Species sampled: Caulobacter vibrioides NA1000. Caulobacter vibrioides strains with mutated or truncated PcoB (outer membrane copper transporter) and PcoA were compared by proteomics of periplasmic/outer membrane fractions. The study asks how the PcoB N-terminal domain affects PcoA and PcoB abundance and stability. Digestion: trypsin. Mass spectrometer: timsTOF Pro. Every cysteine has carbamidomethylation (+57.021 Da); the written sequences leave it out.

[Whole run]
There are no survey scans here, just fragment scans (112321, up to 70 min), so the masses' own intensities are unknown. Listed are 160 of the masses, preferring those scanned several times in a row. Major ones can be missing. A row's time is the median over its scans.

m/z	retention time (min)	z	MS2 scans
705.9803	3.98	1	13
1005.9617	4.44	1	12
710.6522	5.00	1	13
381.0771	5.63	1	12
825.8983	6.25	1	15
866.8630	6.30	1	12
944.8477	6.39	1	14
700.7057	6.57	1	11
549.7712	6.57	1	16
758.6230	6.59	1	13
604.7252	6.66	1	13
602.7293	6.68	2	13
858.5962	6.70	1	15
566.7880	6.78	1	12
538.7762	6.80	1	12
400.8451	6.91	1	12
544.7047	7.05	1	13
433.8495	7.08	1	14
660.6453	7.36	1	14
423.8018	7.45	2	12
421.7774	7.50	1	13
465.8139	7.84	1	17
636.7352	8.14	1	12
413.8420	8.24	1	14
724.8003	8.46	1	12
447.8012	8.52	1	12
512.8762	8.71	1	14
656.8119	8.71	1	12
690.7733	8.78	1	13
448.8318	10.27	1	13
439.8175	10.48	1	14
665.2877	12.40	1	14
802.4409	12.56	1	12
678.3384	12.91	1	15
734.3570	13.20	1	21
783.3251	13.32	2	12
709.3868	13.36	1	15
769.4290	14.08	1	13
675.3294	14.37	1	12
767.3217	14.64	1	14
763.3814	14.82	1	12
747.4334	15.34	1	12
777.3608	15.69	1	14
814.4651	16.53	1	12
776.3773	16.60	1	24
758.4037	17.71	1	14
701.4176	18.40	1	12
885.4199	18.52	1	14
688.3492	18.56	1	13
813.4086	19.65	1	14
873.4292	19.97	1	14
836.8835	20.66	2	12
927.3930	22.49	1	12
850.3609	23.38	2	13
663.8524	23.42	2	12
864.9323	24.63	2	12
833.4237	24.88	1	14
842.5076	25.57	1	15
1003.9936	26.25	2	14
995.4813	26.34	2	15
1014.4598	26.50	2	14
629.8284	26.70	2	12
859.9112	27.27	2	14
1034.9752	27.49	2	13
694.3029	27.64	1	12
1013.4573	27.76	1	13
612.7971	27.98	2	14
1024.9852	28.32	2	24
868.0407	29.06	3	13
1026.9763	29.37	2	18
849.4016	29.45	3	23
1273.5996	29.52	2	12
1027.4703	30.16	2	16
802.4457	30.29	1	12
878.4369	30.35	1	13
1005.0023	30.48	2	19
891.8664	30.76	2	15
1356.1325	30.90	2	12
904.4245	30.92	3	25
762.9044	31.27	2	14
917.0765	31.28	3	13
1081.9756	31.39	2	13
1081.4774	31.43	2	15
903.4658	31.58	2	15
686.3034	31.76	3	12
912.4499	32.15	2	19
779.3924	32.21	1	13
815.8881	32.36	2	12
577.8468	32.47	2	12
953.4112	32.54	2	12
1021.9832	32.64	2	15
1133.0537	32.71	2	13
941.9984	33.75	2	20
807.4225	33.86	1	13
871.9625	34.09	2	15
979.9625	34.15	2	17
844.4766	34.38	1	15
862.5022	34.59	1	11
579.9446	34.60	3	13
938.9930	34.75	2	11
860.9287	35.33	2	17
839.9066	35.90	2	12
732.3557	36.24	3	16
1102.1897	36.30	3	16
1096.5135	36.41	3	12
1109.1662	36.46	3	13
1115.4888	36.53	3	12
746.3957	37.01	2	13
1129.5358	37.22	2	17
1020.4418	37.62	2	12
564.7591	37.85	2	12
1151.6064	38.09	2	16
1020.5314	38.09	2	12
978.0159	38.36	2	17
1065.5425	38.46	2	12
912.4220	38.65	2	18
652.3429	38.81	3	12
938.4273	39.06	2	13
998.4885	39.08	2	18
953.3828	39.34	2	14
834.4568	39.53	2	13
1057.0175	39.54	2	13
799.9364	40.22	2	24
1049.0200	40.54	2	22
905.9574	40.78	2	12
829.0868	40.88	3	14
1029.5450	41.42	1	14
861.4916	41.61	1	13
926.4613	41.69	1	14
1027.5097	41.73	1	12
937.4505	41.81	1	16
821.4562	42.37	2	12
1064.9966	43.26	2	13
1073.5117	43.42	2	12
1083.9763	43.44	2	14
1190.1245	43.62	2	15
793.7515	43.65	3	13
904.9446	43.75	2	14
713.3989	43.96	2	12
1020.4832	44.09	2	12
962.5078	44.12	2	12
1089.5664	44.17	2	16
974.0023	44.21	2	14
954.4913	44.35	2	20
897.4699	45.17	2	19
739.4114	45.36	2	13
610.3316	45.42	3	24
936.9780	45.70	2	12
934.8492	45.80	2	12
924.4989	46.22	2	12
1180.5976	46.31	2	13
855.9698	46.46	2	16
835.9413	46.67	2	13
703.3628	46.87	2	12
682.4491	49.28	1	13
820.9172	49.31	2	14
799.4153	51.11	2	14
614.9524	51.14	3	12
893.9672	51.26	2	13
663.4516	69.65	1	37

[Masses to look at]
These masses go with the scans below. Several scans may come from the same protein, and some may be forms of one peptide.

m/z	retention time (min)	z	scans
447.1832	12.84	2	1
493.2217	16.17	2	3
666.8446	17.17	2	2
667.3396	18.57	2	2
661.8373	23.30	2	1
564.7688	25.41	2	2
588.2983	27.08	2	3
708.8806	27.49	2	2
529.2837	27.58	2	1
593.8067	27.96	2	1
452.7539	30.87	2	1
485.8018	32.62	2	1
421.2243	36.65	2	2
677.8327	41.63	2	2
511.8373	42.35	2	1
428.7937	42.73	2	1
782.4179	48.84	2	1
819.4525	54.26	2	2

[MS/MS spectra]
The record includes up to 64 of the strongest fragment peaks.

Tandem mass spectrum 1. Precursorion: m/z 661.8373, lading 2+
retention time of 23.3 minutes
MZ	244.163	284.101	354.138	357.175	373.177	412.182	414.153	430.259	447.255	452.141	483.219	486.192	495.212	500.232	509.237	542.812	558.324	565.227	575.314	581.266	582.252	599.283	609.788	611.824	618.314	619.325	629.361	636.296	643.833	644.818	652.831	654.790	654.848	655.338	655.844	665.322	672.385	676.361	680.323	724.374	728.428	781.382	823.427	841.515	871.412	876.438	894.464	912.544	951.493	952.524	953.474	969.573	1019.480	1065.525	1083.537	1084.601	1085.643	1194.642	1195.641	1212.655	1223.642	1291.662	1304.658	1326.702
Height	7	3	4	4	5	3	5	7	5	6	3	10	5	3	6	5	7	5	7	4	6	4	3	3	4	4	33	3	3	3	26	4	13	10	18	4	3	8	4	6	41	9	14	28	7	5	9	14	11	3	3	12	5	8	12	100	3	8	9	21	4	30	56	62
Shortlist:
1. QSGVGAFTQGGVSK - fairly confident
Source protein: Outer membrane protein oprM (CCNA_03299, A0A0H3CB93)
Fragment ions: 447.255 is y5, 575.314 is y6, 676.361 is y7, 823.427 is y8, 894.464 is y9, 951.493 is y10, 412.182 is b5-NH3, 483.219 is b6-NH3, 652.831 is prec-H2O²⁺

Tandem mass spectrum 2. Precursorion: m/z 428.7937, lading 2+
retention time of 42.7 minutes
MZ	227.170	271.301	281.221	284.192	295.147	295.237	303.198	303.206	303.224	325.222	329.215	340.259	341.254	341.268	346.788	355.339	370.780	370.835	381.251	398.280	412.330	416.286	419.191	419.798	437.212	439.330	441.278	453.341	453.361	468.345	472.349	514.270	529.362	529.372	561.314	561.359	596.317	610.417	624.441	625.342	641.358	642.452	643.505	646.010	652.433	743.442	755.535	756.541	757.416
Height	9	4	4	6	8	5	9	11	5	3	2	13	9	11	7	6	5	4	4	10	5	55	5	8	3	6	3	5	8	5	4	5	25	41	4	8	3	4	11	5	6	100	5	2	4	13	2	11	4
Shortlist:
1. TLLILVGK - confident
Source protein: Outer membrane protein oprM (CCNA_03299, A0A0H3CB93)
Fragment ions: 303.206 is y3, 416.286 is y4, 529.372 is y5, 642.452 is y6, 755.535 is y7, 419.798 is prec-H2O²⁺, 340.259 is internal-LLI, 439.330 is internal-LILV, 453.341 is internal-LLIL

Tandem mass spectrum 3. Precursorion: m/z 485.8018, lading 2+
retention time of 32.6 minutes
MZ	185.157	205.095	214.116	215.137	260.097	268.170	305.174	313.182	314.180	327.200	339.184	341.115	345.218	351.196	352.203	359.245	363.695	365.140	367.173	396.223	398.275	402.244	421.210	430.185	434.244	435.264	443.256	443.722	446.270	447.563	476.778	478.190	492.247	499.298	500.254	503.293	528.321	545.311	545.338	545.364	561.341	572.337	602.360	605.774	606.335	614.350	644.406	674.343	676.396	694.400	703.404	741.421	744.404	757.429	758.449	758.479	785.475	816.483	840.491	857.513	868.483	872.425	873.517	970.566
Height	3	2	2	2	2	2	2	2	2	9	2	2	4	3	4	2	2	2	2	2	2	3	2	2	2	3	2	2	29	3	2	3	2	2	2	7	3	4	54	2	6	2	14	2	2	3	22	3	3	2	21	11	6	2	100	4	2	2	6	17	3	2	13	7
Shortlist:
1. LVNVVTLGR - confident
Source protein: Glycosyltransferase (CCNA_00466, A0A0H3C5G9)
Fragment ions: 345.218 is y3, 446.270 is y4, 545.338 is y5, 644.406 is y6, 758.449 is y7, 857.513 is y8, 327.200 is b3, 741.421 is y7-NH3, 840.491 is y8-NH3, 214.116 is internal-VN, 215.137 is internal-TL

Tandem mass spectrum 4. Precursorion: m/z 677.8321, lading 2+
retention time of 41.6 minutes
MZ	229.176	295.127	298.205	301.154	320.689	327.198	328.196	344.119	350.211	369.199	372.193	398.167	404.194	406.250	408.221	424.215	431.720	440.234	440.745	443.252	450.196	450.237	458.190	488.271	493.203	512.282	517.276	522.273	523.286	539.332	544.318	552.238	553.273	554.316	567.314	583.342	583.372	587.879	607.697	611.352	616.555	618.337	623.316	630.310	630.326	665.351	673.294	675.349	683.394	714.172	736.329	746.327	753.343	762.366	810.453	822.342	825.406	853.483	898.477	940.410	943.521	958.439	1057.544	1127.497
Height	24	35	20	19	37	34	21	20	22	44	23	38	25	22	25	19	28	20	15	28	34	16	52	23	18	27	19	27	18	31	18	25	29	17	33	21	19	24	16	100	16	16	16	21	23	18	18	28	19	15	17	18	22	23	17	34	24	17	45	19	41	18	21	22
Shortlist:
1. AALAANVAQSYFE - confident
Source protein: Outer membrane protein oprM (CCNA_03299, A0A0H3CB93)
Fragment ions: 295.127 is y2, 458.190 is y3, 673.294 is y5, 327.198 is b4, 512.282 is b6, 611.352 is b7, 810.453 is b9, 940.410 is y8-NH3, 665.351 is b8-NH3

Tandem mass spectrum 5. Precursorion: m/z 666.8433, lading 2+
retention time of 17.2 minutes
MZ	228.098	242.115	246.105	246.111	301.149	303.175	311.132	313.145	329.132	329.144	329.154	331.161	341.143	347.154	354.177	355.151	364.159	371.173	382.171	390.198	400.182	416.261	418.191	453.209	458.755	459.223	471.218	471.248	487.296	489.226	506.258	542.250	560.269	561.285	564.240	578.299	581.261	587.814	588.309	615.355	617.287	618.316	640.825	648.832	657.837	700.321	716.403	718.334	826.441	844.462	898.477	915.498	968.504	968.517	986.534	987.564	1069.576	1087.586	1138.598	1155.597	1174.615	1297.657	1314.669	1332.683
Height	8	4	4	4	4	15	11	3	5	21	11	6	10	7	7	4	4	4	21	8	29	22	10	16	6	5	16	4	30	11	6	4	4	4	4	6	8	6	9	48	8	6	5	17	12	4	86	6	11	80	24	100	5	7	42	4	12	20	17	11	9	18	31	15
Shortlist:
1. SASTAAQTQALQR - confident
Source protein: Outer membrane protein oprM (CCNA_03299, A0A0H3CB93)
Fragment ions: 303.175 is y2, 416.261 is y3, 487.296 is y4, 615.355 is y5, 716.403 is y6, 844.462 is y7, 915.498 is y8, 986.534 is y9, 1087.586 is y10, 1174.615 is y11, 587.814 is y11²⁺, 246.111 is b3, 347.154 is b4, 418.191 is b5, 489.226 is b6, 617.287 is b7, 718.334 is b8, 826.441 is y7-H2O, 898.477 is y8-NH3, 968.517 is y9-H2O, 1069.576 is y10-H2O, 228.098 is b3-H2O, 329.144 is b4-H2O, 400.182 is b5-H2O, 471.218 is b6-H2O, 700.321 is b8-H2O, 390.198 is a5, 657.837 is prec-H2O²⁺, 1332.683 is prec, 301.149 is internal-AQT, 331.161 is internal-ASTA

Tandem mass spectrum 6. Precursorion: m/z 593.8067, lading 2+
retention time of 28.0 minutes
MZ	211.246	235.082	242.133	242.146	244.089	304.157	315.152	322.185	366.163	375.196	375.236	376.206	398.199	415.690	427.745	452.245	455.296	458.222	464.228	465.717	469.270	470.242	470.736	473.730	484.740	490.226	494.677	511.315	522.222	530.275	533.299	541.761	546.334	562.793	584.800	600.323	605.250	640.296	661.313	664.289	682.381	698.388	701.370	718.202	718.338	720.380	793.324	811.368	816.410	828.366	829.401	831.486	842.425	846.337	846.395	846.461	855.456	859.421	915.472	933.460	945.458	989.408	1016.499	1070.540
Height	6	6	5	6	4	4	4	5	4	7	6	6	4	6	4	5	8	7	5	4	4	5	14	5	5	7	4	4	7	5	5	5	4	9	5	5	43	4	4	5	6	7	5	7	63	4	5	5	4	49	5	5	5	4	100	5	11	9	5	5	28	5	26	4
Shortlist:
1. GLAVQLDDARE - confident
Source protein: Outer membrane protein oprM (CCNA_03299, A0A0H3CB93)
Fragment ions: 304.157 is y2, 375.196 is y3, 490.226 is y4, 605.250 is y5, 718.338 is y6, 846.395 is y7, 945.458 is y8, 1016.499 is y9, 242.146 is b3, 469.270 is b5, 828.366 is y7-H2O, 464.228 is y8-H2O²⁺, 452.245 is b5-NH3, 584.800 is prec-H2O²⁺

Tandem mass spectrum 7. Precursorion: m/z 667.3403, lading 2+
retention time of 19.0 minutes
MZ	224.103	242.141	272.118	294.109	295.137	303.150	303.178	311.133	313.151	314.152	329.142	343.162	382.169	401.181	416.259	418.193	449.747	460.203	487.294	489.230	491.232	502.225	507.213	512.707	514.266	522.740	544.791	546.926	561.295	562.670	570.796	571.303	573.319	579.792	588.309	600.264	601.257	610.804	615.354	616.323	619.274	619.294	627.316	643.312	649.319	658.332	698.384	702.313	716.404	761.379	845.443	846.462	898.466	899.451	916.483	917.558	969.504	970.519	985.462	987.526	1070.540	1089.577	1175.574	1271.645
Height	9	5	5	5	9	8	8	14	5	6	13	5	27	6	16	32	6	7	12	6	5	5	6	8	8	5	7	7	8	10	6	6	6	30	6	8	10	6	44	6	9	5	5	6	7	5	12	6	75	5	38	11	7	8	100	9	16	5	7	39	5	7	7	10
Against scan 5, the neutral mass is about 0.99 Da heavier. The peaks in common include that scan's b5, b6, y2, y3, y4, y5 and y6. Moved by the same mass, divided by the ion's charge: that scan's y7 to 845.443, y8 to 916.483, y9 to 987.526, y11²⁺ to 588.309.
Shortlist:
1. SASTAAQ(deam)TQALQR - confident
Source protein: Outer membrane protein oprM (CCNA_03299, A0A0H3CB93)
Fragment ions: 303.178 is y2, 416.259 is y3, 487.294 is y4, 615.354 is y5, 716.404 is y6, 845.443 is y7, 916.483 is y8, 987.526 is y9, 544.791 is y10²⁺, 588.309 is y11²⁺, 418.193 is b5, 489.230 is b6, 698.384 is y6-H2O, 898.466 is y8-H2O, 899.451 is y8-NH3, 449.747 is y8-H2O²⁺, 969.504 is y9-H2O, 1070.540 is y10-H2O, 579.792 is y11-NH3²⁺, 329.142 is b4-H2O, 600.264 is b7-H2O, 601.257 is b7-NH3, 658.332 is prec-H2O²⁺

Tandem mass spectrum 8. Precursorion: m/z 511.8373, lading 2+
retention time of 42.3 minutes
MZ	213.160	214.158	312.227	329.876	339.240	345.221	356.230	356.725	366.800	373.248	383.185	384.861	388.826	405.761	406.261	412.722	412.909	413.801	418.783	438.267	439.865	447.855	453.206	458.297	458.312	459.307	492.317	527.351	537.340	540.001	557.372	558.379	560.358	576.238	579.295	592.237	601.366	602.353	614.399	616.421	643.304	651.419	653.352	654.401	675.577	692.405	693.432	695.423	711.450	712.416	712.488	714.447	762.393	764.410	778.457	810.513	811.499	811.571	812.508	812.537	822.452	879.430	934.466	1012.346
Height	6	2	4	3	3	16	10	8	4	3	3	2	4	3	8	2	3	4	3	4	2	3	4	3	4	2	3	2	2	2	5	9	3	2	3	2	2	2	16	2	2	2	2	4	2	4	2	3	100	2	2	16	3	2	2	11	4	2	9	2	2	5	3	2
Shortlist:
1. VLVPGVLAVR - confident
Source protein: MmcQ/YjbR family DNA-binding protein (CCNA_03423, A0A0H3CBJ8)
Fragment ions: 345.221 is y3, 458.312 is y4, 557.372 is y5, 614.399 is y6, 711.450 is y7, 356.230 is y7²⁺, 810.513 is y8, 405.761 is y8²⁺, 213.160 is b2, 312.227 is b3, 438.267 is internal-PGVLA, 537.340 is internal-PGVLAV

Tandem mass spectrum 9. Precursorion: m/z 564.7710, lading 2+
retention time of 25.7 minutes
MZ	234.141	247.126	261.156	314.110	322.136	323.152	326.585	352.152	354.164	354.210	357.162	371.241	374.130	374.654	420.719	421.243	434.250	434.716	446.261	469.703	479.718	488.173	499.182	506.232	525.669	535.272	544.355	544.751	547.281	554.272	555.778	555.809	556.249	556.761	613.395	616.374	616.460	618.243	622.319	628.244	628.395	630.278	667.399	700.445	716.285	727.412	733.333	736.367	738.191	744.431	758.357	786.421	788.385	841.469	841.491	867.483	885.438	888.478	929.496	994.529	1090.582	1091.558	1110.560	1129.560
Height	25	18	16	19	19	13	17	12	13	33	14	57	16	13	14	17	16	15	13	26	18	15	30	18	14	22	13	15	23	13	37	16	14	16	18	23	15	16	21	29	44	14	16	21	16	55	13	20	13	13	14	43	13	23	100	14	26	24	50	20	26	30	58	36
Shortlist:
1. TGYANFDVGGK - tentative
Source protein: MmcQ/YjbR family DNA-binding protein (CCNA_03423, A0A0H3CBJ8), if the peptide is right
Fragment ions: 261.156 is y3, 622.319 is y6, 736.367 is y7, 322.136 is b3, 556.249 is prec-NH3²⁺

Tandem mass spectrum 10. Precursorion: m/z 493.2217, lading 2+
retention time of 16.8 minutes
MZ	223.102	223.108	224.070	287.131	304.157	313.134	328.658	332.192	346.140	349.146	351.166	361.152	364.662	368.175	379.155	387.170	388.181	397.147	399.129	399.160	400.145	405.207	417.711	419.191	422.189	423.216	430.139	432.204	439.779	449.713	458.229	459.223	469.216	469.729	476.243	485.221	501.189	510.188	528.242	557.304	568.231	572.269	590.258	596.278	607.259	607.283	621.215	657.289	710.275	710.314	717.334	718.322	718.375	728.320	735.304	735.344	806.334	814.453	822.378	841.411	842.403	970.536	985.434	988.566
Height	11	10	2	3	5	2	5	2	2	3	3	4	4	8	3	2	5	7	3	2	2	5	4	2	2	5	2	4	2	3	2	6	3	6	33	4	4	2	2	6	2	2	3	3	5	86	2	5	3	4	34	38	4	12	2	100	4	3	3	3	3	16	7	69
Shortlist:
1. SYQMATER - confident
Source protein: Glycosyltransferase (CCNA_00466, A0A0H3C5G9)
Fragment ions: 304.157 is y2, 405.207 is y3, 476.243 is y4, 607.283 is y5, 735.344 is y6, 368.175 is y6²⁺, 379.155 is b3, 287.131 is y2-NH3, 388.181 is y3-NH3, 458.229 is y4-H2O, 459.223 is y4-NH3, 590.258 is y5-NH3, 717.334 is y6-H2O, 718.322 is y6-NH3, 361.152 is b3-H2O, 223.108 is a2, 351.166 is a3, 985.434 is prec

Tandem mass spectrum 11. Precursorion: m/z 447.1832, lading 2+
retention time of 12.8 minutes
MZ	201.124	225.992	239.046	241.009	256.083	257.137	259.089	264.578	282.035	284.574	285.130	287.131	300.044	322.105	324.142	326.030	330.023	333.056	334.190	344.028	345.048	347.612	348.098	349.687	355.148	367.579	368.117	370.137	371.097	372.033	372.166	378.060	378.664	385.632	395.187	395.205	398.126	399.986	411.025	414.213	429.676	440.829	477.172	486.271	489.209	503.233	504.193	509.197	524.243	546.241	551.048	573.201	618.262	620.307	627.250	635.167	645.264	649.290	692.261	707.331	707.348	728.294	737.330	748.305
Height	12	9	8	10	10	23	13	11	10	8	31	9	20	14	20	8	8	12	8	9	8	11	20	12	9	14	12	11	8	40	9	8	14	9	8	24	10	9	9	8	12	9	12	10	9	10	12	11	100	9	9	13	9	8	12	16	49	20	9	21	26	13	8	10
Shortlist: unidentified

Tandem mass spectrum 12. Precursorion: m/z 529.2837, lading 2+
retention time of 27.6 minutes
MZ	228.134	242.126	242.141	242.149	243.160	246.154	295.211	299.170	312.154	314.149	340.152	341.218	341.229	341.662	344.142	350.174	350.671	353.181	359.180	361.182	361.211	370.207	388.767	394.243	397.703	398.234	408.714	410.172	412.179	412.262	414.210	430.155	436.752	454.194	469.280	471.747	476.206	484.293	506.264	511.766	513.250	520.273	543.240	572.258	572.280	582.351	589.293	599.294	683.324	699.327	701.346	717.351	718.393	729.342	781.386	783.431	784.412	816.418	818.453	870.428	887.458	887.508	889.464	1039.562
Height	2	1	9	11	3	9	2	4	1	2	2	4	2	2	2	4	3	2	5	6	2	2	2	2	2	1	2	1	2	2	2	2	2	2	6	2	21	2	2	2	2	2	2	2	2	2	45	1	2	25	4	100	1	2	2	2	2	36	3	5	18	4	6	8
Compared with scan 6, this peptide measures about 129.05 Da lighter. Recurring here: scan 6's b3 and b5. Moved by the same mass: scan 6's y3 to 246.154 (y2 here), y4 to 361.182 (y3 here), y5 to 476.206 (y4 here), y6 to 589.293 (y5 here), y7 to 717.351 (y6 here).
Shortlist:
1. GLAVQLDDAR - confident
Source protein: Outer membrane protein oprM (CCNA_03299, A0A0H3CB93)
Fragment ions: 246.154 is y2, 361.182 is y3, 476.206 is y4, 589.293 is y5, 717.351 is y6, 359.180 is y6²⁺, 816.418 is y7, 408.714 is y7²⁺, 887.458 is y8, 242.149 is b3, 341.218 is b4, 469.280 is b5, 350.174 is y6-H2O²⁺, 870.428 is y8-NH3, 520.273 is prec-H2O²⁺, 228.134 is internal-VQ, 299.170 is internal-AVQ, 344.142 is internal-LDD

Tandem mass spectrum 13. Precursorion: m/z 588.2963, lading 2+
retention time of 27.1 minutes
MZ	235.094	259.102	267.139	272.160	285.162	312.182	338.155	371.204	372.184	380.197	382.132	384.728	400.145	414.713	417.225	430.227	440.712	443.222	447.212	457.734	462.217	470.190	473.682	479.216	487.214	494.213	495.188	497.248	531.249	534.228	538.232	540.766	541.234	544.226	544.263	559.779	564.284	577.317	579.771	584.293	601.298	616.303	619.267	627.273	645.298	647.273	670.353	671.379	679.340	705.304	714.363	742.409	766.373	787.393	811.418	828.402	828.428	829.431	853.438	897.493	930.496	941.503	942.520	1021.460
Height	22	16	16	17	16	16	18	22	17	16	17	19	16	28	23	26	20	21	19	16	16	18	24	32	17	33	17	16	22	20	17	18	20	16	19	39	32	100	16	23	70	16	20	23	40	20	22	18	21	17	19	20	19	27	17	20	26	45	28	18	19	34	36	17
Shortlist:
1. LASASGNLNISE - leaning
Source protein: Outer membrane protein oprM (CCNA_03299, A0A0H3CB93), if the peptide is right
Fragment ions: 235.094 is y2, 462.217 is y4, 272.160 is b3, 430.227 is b5, 601.298 is b7, 828.428 is b9, 941.503 is b10

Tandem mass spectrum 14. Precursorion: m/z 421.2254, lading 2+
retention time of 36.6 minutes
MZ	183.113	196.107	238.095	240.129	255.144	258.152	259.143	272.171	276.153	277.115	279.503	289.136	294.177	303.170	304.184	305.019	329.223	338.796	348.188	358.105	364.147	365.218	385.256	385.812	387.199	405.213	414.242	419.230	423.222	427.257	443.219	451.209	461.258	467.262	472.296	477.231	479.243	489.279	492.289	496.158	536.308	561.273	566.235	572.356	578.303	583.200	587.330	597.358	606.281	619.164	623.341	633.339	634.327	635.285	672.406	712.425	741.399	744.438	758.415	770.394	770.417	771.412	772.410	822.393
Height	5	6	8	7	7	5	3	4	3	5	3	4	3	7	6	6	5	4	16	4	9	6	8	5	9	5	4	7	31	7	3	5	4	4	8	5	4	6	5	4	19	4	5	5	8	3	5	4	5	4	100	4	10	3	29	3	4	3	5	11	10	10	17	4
Shortlist:
1. AFVTEFK - leaning
Source protein: Alkaline phosphatase (CCNA_01636, A0A0H3C7W8), if the peptide is right
Fragment ions: 294.177 is y2, 423.222 is y3, 623.341 is y5, 770.417 is y6, 419.230 is b4, 405.213 is y3-H2O, 303.170 is y5-H2O²⁺, 477.231 is internal-FVTE

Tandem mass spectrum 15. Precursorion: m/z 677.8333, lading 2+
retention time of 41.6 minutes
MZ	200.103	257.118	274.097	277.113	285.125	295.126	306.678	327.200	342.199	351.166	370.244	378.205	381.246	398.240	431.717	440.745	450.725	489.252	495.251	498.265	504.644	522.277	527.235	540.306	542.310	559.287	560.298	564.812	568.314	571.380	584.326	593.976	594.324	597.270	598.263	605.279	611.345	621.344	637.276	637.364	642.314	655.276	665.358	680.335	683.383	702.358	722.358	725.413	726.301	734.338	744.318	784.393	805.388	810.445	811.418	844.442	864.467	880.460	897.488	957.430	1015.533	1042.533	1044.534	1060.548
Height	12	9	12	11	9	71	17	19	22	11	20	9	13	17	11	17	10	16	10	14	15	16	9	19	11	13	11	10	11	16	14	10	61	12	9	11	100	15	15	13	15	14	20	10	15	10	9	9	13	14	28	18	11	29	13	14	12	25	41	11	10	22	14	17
Same precursor as scan 4 and at about the same time. The peaks in common include scan 4's b4, b7, b9 and y2.
Shortlist:
1. AALAANVAQSYFE - confident
Source protein: Outer membrane protein oprM (CCNA_03299, A0A0H3CB93)
Fragment ions: 295.126 is y2, 744.318 is y6, 957.430 is y8, 327.200 is b4, 398.240 is b5, 611.345 is b7, 810.445 is b9, 897.488 is b10, 1060.548 is b11, 277.113 is y2-H2O, 655.276 is y5-H2O, 726.301 is y6-H2O, 495.251 is b6-NH3, 594.324 is b7-NH3, 665.358 is b8-NH3, 880.460 is b10-NH3, 1042.533 is b11-H2O, 370.244 is a5, 200.103 is internal-AQ

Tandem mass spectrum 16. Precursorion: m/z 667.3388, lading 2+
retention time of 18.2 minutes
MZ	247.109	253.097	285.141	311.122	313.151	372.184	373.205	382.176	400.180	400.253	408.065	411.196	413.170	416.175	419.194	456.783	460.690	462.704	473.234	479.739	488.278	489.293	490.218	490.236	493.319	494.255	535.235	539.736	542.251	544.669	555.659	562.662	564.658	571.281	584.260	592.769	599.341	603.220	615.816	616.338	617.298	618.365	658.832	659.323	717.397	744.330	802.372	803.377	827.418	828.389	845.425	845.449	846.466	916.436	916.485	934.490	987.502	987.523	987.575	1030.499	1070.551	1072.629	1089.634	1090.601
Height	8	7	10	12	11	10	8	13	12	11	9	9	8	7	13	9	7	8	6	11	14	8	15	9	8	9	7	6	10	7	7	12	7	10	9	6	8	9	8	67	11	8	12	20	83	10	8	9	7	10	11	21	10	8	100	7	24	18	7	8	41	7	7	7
Same precursor as scan 7. A modification may sit on another residue here, which would move the fragments between the two sites. Shared peaks include that scan's y7, y8 and y9.
Shortlist:
1. SASTAAQTQALQ(deam)R - fairly confident
Source protein: Outer membrane protein oprM (CCNA_03299, A0A0H3CB93)
Fragment ions: 488.278 is y4, 616.338 is y5, 717.397 is y6, 845.449 is y7, 916.485 is y8, 987.523 is y9, 494.255 is y9²⁺, 617.298 is b7, 1030.499 is b11, 1070.551 is y10-H2O, 400.180 is b5-H2O, 828.389 is b9-H2O, 658.832 is prec-NH3²⁺

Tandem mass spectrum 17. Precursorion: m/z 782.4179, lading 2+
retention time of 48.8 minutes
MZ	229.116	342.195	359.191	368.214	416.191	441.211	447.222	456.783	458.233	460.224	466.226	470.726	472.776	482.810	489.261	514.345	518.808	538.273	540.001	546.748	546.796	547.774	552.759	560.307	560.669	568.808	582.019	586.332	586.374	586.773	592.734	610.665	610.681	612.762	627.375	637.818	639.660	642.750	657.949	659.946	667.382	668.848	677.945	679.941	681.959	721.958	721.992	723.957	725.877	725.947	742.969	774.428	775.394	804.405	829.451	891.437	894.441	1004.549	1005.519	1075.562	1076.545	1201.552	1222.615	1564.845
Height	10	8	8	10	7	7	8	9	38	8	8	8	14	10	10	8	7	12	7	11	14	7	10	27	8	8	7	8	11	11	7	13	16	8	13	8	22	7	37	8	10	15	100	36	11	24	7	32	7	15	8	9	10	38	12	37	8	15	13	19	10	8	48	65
Shortlist:
1. DLLFALSSMKPADR - fairly confident
Source protein: Glycosyltransferase (CCNA_00466, A0A0H3C5G9)
Fragment ions: 458.233 is y4, 586.332 is y5, 804.405 is y7, 891.437 is y8, 1075.562 is y10, 538.273 is y10²⁺, 1222.615 is y11, 229.116 is b2, 489.261 is b4, 560.307 is b5, 441.211 is y4-NH3, 829.451 is b8-H2O, 359.191 is internal-ALSS

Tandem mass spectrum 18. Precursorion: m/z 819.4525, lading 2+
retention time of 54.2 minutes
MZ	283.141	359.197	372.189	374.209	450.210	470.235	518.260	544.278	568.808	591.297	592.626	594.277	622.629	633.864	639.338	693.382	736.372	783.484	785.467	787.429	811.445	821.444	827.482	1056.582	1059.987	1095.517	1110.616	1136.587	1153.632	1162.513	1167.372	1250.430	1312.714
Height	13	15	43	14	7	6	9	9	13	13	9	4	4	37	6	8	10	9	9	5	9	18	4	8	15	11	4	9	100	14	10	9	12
Shortlist:
1. (pyro)-QIFIPQTPLVGSAQR - fairly confident
Source protein: Outer membrane protein oprM (CCNA_03299, A0A0H3CB93)
Fragment ions: 374.209 is y3, 518.260 is y5, 827.482 is y8, 1056.582 is y10, 1153.632 is y11, 633.864 is y12²⁺, 372.189 is b3, 811.445 is b7, 1136.587 is y11-NH3, 568.808 is y11-NH3²⁺

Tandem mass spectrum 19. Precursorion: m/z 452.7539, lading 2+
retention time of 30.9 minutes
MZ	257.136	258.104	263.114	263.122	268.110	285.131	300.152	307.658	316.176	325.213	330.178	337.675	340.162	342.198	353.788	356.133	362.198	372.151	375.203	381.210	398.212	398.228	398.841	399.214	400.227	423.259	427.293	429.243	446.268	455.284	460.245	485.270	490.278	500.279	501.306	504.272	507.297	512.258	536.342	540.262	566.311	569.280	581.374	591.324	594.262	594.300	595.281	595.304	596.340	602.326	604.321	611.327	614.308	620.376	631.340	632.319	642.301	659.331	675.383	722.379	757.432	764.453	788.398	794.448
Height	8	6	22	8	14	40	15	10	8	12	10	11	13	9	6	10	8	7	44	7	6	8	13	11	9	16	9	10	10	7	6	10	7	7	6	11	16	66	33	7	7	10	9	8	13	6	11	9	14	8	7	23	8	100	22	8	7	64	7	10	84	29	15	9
Shortlist:
1. FHLNFVK - fairly confident
Source protein: Glycosyltransferase (CCNA_00466, A0A0H3C5G9)
Fragment ions: 507.297 is y4, 620.376 is y5, 757.432 is y6, 285.131 is b2, 398.212 is b3, 512.258 is b4, 659.331 is b5, 642.301 is b5-NH3, 257.136 is a2, 375.203 is internal-LNF

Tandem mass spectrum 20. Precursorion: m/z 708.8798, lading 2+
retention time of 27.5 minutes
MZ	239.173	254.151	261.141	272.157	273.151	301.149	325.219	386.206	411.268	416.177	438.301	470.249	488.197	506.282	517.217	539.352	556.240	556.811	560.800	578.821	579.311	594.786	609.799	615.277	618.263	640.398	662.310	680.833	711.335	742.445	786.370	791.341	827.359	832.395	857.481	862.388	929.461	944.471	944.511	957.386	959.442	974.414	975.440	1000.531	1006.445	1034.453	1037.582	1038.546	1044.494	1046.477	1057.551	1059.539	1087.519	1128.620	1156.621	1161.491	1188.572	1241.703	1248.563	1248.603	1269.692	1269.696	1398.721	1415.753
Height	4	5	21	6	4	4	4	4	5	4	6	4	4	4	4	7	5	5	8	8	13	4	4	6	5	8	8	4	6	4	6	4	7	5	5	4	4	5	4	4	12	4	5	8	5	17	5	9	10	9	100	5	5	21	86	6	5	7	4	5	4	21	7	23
Shortlist:
1. KPVITTTDSGGVLE - confident
Source protein: Glycosyltransferase (CCNA_01065, A0A0H3C5G2)
Fragment ions: 261.141 is y2, 325.219 is b3, 438.301 is b4, 539.352 is b5, 640.398 is b6, 1000.531 is b10, 1057.551 is b11, 1156.621 is b12, 578.821 is b12²⁺, 1269.696 is b13, 1128.620 is a12, 1241.703 is a13, 301.149 is internal-SGGV

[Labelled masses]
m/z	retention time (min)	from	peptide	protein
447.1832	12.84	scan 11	unassigned	-
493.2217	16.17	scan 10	SYQMATER	Glycosyltransferase (A0A0H3C5G9)
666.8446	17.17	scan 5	SASTAAQTQALQR	Outer membrane protein oprM (A0A0H3CB93)
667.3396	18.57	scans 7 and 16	SASTAAQ(deam)TQALQR	Outer membrane protein oprM (A0A0H3CB93)
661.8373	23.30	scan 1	QSGVGAFTQGGVSK	Outer membrane protein oprM (A0A0H3CB93)
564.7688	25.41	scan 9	TGYANFDVGGK (uncertain)	MmcQ/YjbR family DNA-binding protein (A0A0H3CBJ8), if the peptide is right
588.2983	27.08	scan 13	LASASGNLNISE (uncertain)	Outer membrane protein oprM (A0A0H3CB93), if the peptide is right
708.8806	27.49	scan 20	KPVITTTDSGGVLE	Glycosyltransferase (A0A0H3C5G2)
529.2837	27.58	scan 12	GLAVQLDDAR	Outer membrane protein oprM (A0A0H3CB93)
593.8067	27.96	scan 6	GLAVQLDDARE	Outer membrane protein oprM (A0A0H3CB93)
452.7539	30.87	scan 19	FHLNFVK	Glycosyltransferase (A0A0H3C5G9)
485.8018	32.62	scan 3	LVNVVTLGR	Glycosyltransferase (A0A0H3C5G9)
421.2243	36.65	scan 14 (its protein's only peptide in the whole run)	AFVTEFK (uncertain)	Alkaline phosphatase (A0A0H3C7W8), if the peptide is right (rests on one peptide)
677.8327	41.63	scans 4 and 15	AALAANVAQSYFE	Outer membrane protein oprM (A0A0H3CB93)
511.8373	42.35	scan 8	VLVPGVLAVR	MmcQ/YjbR family DNA-binding protein (A0A0H3CBJ8)
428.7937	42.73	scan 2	TLLILVGK	Outer membrane protein oprM (A0A0H3CB93)
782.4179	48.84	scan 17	DLLFALSSMKPADR	Glycosyltransferase (A0A0H3C5G9)
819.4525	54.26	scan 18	(pyro)-QIFIPQTPLVGSAQR	Outer membrane protein oprM (A0A0H3CB93)

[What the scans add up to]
- Scans 1, 2, 4, 5, 6, 7, 12, 15, 16 and 18: 7 peptides of Outer membrane protein oprM (CCNA_03299, A0A0H3CB93). These scans cover residues 114-128, 136-149, 190-202, 205-215, 268-275 and 467-479 of its 503 residues. Scan 13 may belong here too.
- Scans 3, 10, 17 and 19: 4 peptides of Glycosyltransferase (CCNA_00466, A0A0H3C5G9). These scans cover residues 178-184, 227-235, 248-261 and 383-390 of its 414 residues.